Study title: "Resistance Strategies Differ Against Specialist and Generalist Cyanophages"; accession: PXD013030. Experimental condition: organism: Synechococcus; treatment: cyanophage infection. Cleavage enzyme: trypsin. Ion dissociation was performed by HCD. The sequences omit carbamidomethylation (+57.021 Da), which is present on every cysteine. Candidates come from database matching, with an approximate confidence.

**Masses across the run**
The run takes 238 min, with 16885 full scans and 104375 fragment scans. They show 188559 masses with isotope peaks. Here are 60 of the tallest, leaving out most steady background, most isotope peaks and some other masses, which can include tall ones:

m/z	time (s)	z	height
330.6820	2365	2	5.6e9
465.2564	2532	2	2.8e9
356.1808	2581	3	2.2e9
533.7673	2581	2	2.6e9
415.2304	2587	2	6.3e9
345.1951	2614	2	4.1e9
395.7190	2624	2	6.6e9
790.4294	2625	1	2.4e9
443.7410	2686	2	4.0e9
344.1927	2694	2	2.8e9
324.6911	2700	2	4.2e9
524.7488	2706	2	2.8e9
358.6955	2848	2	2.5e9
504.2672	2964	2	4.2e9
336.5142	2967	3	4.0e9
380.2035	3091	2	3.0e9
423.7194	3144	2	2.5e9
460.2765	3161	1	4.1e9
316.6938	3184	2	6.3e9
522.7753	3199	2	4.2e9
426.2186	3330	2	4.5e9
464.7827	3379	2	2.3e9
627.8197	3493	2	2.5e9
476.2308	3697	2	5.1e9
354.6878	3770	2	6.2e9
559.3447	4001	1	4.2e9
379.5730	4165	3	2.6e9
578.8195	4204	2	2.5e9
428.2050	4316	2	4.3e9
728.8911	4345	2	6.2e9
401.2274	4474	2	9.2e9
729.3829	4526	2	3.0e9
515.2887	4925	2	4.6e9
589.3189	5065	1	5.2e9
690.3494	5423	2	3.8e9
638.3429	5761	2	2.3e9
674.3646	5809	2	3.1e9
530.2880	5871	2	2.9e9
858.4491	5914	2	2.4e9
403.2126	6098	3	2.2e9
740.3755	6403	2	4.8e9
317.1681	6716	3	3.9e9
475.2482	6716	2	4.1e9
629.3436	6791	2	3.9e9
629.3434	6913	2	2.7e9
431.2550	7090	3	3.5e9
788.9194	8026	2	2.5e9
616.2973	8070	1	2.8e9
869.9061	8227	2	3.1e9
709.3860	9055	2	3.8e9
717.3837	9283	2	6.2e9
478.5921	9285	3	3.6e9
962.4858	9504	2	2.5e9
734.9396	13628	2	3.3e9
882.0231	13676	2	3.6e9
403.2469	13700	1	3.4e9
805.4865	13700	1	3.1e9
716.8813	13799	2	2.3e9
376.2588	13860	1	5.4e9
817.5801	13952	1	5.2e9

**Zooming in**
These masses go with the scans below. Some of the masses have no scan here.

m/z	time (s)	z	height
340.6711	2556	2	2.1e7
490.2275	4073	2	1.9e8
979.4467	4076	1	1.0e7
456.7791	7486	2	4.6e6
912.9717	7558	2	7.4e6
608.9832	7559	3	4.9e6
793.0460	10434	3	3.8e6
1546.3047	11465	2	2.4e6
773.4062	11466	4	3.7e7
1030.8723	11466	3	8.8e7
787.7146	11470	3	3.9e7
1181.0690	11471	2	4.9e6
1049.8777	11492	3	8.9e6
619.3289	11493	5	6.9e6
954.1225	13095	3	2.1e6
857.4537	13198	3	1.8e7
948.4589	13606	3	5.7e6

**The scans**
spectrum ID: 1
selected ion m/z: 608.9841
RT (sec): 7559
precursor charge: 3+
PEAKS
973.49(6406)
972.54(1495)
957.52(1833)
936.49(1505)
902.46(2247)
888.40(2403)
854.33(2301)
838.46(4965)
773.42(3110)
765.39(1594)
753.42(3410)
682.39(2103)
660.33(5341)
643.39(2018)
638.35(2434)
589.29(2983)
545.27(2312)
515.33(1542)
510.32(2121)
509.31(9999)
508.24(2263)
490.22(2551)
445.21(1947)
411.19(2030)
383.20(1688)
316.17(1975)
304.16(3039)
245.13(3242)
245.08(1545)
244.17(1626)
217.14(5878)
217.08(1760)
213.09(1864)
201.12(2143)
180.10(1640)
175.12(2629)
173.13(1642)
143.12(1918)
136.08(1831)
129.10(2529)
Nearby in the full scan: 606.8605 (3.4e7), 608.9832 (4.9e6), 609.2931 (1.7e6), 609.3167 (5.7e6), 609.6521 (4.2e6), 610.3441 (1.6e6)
Plausible peptides:
* PDPTPPPEGVSLEPPAPK | 90%
Marked peaks:
129.10,y(1)-H2O
213.09,b(2)
244.17,y(2)
411.19,b(4)
490.22,b(5)-H2O
508.24,b(5)
509.31,y(5)
638.35,y(6)
838.46,y(8)
888.40,b(9)

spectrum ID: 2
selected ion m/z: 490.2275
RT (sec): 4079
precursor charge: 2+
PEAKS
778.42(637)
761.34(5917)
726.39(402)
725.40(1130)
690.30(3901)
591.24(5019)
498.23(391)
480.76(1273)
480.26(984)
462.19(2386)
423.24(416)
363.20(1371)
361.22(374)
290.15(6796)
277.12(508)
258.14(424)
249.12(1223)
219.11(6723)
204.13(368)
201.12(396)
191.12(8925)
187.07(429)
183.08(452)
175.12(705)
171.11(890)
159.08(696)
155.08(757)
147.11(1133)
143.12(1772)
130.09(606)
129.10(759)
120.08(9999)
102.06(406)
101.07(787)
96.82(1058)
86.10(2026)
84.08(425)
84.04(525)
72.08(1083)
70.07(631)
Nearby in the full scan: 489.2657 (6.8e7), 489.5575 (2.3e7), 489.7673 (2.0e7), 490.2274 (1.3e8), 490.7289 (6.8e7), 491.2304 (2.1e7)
Plausible peptides:
* AFAVEGDS(fo)R | 90%
Marked peaks:
72.08,immonium V
84.04,immonium E-H2O
102.06,immonium E
120.08,immonium F
143.12,int. AV-CO
159.08,int. EG-CO
171.11,int. AV
175.12,y(1)
187.07,int. EG
191.12,a(2)
219.11,b(2)
290.15,b(3)
462.19,y(4)
591.24,y(5)
690.30,b(7)
761.34,y(7)

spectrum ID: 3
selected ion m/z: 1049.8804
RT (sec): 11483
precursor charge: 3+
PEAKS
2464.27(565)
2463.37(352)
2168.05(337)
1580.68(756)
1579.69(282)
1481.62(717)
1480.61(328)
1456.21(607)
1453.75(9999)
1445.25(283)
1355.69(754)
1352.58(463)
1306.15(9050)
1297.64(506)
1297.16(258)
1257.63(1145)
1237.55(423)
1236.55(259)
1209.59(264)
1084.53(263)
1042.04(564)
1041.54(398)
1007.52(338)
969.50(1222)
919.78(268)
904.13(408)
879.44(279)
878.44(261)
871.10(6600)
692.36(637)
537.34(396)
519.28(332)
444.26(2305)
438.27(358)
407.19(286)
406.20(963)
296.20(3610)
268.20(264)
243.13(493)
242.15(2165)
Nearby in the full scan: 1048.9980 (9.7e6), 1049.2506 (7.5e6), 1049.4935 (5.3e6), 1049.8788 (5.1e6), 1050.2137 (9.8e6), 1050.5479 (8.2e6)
Plausible peptides: unassigned

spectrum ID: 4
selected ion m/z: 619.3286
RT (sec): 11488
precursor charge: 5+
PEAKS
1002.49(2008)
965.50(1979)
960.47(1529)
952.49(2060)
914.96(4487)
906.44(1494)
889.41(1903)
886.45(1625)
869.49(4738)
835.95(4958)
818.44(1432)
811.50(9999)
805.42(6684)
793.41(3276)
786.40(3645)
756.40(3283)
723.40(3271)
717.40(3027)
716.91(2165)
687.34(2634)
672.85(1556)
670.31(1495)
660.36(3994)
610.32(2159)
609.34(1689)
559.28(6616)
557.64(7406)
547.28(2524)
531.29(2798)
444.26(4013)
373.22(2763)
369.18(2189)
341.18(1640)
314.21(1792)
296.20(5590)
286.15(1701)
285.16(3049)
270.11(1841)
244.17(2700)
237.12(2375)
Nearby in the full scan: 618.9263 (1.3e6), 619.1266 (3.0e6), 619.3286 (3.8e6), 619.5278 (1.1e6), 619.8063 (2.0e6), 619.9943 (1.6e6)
Plausible peptides:
* AIPVVPPSSTEALGWSFRPSPNLQDAPTR selected as M+2 | 90%
Marked peaks:
296.20,int. PVV
369.18,int. PPSS
373.22,y(3)
444.26,y(4)
559.28,y(5)
670.31,y(6)-NH3
687.34,y(6)
793.41,y(14)(2+)
886.45,y(15)(2+)
906.44,y(16)-NH3(2+)
914.96,y(16)(2+)

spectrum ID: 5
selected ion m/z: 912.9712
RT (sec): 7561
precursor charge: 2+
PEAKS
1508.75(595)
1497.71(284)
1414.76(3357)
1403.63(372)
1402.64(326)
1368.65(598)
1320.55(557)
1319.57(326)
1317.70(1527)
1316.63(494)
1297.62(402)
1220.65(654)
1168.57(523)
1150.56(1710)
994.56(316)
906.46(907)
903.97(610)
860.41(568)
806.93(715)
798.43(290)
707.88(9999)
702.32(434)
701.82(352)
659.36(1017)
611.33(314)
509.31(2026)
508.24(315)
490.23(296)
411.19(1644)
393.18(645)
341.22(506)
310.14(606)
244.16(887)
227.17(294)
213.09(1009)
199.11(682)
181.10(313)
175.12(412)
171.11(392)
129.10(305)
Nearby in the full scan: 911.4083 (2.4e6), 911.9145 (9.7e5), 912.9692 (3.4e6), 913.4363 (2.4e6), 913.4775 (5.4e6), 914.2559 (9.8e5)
Same neutral mass as scan 1, in a different charge state and at about the same time. The peaks in common include that scan's b(2), b(4), b(5), y(2) and y(5).
Plausible peptides:
* PDPTPPPEGVSLEPPAPK | 90%
Marked peaks:
181.10,int. PT-H2O
199.11,int. PT
213.09,b(2)
244.16,y(2)
310.14,b(3)
393.18,b(4)-H2O
411.19,b(4)
490.23,b(5)-H2O
508.24,b(5)
509.31,y(5)
659.36,y(13)(2+)
707.88,y(14)(2+)
806.93,y(16)(2+)
903.97,precursor-H2O(2+)
994.56,y(10)
1220.65,y(12)
1316.63,b(13)
1317.70,y(13)
1414.76,y(14)

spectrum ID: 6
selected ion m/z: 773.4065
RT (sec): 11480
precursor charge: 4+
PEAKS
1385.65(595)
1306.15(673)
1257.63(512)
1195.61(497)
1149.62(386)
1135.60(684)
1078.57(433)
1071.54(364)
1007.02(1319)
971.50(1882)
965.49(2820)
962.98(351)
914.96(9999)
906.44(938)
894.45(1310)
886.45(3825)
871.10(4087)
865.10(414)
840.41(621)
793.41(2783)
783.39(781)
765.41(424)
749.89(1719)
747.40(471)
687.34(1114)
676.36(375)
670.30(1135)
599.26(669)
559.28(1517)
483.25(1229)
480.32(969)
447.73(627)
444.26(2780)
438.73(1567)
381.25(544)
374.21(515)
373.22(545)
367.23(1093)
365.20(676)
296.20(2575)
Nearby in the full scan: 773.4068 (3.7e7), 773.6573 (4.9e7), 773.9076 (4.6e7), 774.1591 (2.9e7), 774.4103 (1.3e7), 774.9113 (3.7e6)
Plausible peptides:
* AIPVVPPSSTEALGWSFRPSPNLQDAPTR | 99%
Marked peaks:
296.20,int. PVV
373.22,y(3)
381.25,b(4)
444.26,y(4)
480.32,b(5)
559.28,y(5)
599.26,int. PPSSTE
676.36,y(12)(2+)
687.34,y(6)
749.89,y(13)(2+)
793.41,y(14)(2+)
871.10,y(24)(3+)
886.45,y(15)(2+)
906.44,y(16)-NH3(2+)
914.96,y(16)(2+)
962.98,y(17)-NH3(2+)
971.50,y(17)(2+)
1007.02,y(18)(2+)
1071.54,y(19)(2+)
1078.57,b(11)
1149.62,b(12)
1195.61,y(11)
1257.63,y(23)(2+)
1306.15,y(24)(2+)

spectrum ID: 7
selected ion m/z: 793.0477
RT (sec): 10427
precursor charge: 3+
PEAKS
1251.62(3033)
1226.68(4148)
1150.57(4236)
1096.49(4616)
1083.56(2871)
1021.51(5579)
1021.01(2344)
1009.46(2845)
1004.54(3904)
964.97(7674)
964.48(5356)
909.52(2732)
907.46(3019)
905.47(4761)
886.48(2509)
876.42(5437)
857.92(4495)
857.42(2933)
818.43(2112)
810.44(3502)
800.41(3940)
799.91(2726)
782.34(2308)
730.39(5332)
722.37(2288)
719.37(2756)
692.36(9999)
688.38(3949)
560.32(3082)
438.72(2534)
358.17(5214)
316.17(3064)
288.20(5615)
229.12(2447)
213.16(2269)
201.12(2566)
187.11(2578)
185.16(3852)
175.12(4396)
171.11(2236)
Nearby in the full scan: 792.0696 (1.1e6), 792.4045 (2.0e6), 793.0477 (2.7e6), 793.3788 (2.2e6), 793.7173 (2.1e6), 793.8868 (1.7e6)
Plausible peptides:
* YKIEYIVEDGASDW(ox)PTFAEK | 40%
* another sequence or form | 60%
Marked peaks:
438.72,y(7)-H2O(2+)
692.36,y(6)
810.44,b(6)
876.42,y(7)-H2O
909.52,b(7)
1009.46,y(8)
1021.51,b(8)-NH3
1096.49,y(9)

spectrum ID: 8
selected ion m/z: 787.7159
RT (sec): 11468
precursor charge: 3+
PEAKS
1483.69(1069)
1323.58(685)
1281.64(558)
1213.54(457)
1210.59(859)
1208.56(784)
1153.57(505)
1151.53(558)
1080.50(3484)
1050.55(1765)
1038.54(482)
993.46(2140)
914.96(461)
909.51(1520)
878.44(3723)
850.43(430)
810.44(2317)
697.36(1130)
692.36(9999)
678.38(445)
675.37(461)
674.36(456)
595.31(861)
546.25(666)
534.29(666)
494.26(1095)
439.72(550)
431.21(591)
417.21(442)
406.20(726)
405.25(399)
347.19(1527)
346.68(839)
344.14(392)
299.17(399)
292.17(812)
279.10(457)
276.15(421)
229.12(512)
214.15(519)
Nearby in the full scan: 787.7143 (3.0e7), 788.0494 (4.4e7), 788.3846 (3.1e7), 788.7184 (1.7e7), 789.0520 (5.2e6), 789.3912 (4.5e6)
Plausible peptides:
* YKIEYIVEDGASDWPTFAEK | 99%
Marked peaks:
229.12,int. VE
276.15,y(2)
292.17,b(2)
344.14,int. VED
346.68,y(6)(2+)
347.19,y(3)
405.25,b(3)
406.20,int. IEY
417.21,int. PTFA
431.21,y(7)-NH3(2+)
439.72,y(7)(2+)
494.26,y(4)
534.29,b(4)
546.25,int. PTFAE
595.31,y(5)
692.36,y(6)
697.36,b(5)
810.44,b(6)
878.44,y(7)
909.51,b(7)
993.46,y(8)
1038.54,b(8)
1080.50,y(9)
1151.53,y(10)
1153.57,b(9)
1208.56,y(11)
1210.59,b(10)
1281.64,b(11)
1323.58,y(12)
1483.69,b(13)

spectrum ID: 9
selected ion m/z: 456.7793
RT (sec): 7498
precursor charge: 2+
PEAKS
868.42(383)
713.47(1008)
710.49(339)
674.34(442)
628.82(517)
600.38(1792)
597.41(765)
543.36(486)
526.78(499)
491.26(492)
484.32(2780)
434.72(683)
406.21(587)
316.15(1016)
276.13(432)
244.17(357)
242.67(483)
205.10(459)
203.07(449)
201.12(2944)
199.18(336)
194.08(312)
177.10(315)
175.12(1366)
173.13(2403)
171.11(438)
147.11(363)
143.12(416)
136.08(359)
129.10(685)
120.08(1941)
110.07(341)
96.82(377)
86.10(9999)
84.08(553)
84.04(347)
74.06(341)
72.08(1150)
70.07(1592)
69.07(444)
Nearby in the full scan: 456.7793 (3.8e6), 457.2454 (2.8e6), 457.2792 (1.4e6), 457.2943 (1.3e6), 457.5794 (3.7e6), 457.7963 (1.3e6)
Plausible peptides:
* SDILPIVR | 95%
Marked peaks:
70.07,immonium P
72.08,immonium V
86.10,immonium L/I
175.12,y(1)
203.07,b(2)
242.67,y(4)(2+)
316.15,b(3)
484.32,y(4)
597.41,y(5)
710.49,y(6)

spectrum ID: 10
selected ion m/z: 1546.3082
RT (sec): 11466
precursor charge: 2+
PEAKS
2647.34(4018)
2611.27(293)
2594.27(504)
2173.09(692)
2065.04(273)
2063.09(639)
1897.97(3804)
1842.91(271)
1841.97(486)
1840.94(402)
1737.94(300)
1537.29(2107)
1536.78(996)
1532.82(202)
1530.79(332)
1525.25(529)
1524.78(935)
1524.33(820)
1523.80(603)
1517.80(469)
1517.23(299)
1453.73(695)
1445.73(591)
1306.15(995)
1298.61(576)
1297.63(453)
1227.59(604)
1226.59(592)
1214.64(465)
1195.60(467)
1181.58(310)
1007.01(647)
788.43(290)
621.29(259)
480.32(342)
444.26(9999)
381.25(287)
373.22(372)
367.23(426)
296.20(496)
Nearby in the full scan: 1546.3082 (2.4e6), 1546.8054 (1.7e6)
Plausible peptides:
* AIPVVPPSSTEALGWSFRPSPNLQDAPTR selected as M+1 | 90%
Marked peaks:
296.20,int. PVV
373.22,y(3)
381.25,b(4)
444.26,y(4)
480.32,b(5)
1007.01,y(18)(2+)
1195.60,y(11)
1297.63,y(24)-NH3(2+)
1306.15,y(24)(2+)
1453.73,y(27)(2+)
1536.78,precursor-H2O(2+)
1537.29,precursor-NH3(2+)
2594.27,y(24)-NH3
2611.27,y(24)
2647.34,b(25)

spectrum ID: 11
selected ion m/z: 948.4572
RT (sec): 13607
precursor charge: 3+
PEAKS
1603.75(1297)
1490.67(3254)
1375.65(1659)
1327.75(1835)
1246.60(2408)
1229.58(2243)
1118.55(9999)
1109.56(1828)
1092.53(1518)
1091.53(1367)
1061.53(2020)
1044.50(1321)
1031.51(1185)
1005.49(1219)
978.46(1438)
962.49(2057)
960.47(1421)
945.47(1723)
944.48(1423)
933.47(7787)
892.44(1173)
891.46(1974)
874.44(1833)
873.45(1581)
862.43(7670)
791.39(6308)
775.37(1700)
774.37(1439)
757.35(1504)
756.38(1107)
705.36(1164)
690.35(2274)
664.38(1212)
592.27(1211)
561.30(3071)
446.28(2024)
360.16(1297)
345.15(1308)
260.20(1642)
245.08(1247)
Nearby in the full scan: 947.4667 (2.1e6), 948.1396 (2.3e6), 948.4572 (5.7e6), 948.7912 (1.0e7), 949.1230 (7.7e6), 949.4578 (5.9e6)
Plausible peptides:
* SVYNQSLVAFMLDEQGQAATEDWIK | 95%
Marked peaks:
245.08,int. DE
260.20,y(2)
360.16,int. MLD
446.28,y(3)
561.30,y(4)
592.27,b(5)
690.35,y(5)
774.37,b(7)-H2O
791.39,y(6)
862.43,y(7)
873.45,b(8)-H2O
874.44,b(8)-NH3
891.46,b(8)
933.47,y(8)
944.48,b(9)-H2O
945.47,b(9)-NH3
962.49,b(9)
1044.50,y(9)-NH3
1061.53,y(9)
1092.53,b(10)-NH3
1109.56,b(10)
1118.55,y(10)
1229.58,y(11)-NH3
1246.60,y(11)
1375.65,y(12)
1490.67,y(13)
1603.75,y(14)

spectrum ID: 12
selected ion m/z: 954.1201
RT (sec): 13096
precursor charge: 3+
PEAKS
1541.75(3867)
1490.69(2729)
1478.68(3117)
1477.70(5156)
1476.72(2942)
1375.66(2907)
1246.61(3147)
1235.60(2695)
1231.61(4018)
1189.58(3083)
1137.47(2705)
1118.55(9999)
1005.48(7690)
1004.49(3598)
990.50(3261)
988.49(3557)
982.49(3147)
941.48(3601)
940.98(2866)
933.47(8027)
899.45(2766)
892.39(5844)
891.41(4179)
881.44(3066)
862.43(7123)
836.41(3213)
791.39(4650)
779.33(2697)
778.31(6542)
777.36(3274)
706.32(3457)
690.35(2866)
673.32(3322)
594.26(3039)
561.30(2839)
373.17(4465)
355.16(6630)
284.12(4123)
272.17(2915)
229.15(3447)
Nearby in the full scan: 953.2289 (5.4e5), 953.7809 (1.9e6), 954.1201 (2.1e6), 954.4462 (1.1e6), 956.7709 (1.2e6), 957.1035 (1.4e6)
Plausible peptides:
* SVYNQSLVAFM(ox)LDEQGQAATEDWIK selected as M+1 | 75%
* SVYN(deam)QSLVAFM(ox)LDEQGQAATEDWIK | 10%
* another sequence or form | 15%
The 1 Da shift has two readings: isotope or deamidation.
Marked peaks (first sequence):
373.17,int. AATE
561.30,y(4)
673.32,y(5)-NH3
690.35,y(5)
791.39,y(6)
862.43,y(7)
933.47,y(8)
1118.55,y(10)
1189.58,y(21)-H2O(2+)
1246.61,y(11)
1490.69,y(13)

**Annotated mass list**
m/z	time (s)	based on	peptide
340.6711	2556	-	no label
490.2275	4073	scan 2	AFAVEGDS(fo)R
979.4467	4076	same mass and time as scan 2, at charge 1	AFAVEGDS(fo)R
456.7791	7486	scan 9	SDILPIVR
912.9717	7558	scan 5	PDPTPPPEGVSLEPPAPK
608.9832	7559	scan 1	PDPTPPPEGVSLEPPAPK
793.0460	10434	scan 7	YKIEYIVEDGASDW(ox)PTFAEK (only a guess)
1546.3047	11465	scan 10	AIPVVPPSSTEALGWSFRPSPNLQDAPTR selected as M+1
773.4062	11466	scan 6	AIPVVPPSSTEALGWSFRPSPNLQDAPTR
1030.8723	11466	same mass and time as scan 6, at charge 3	AIPVVPPSSTEALGWSFRPSPNLQDAPTR
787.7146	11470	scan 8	YKIEYIVEDGASDWPTFAEK
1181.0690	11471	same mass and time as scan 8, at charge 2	YKIEYIVEDGASDWPTFAEK
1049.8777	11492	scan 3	no label
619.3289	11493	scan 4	AIPVVPPSSTEALGWSFRPSPNLQDAPTR selected as M+2
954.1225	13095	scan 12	SVYNQSLVAFM(ox)LDEQGQAATEDWIK selected as M+1 (uncertain)
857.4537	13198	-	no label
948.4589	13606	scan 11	SVYNQSLVAFMLDEQGQAATEDWIK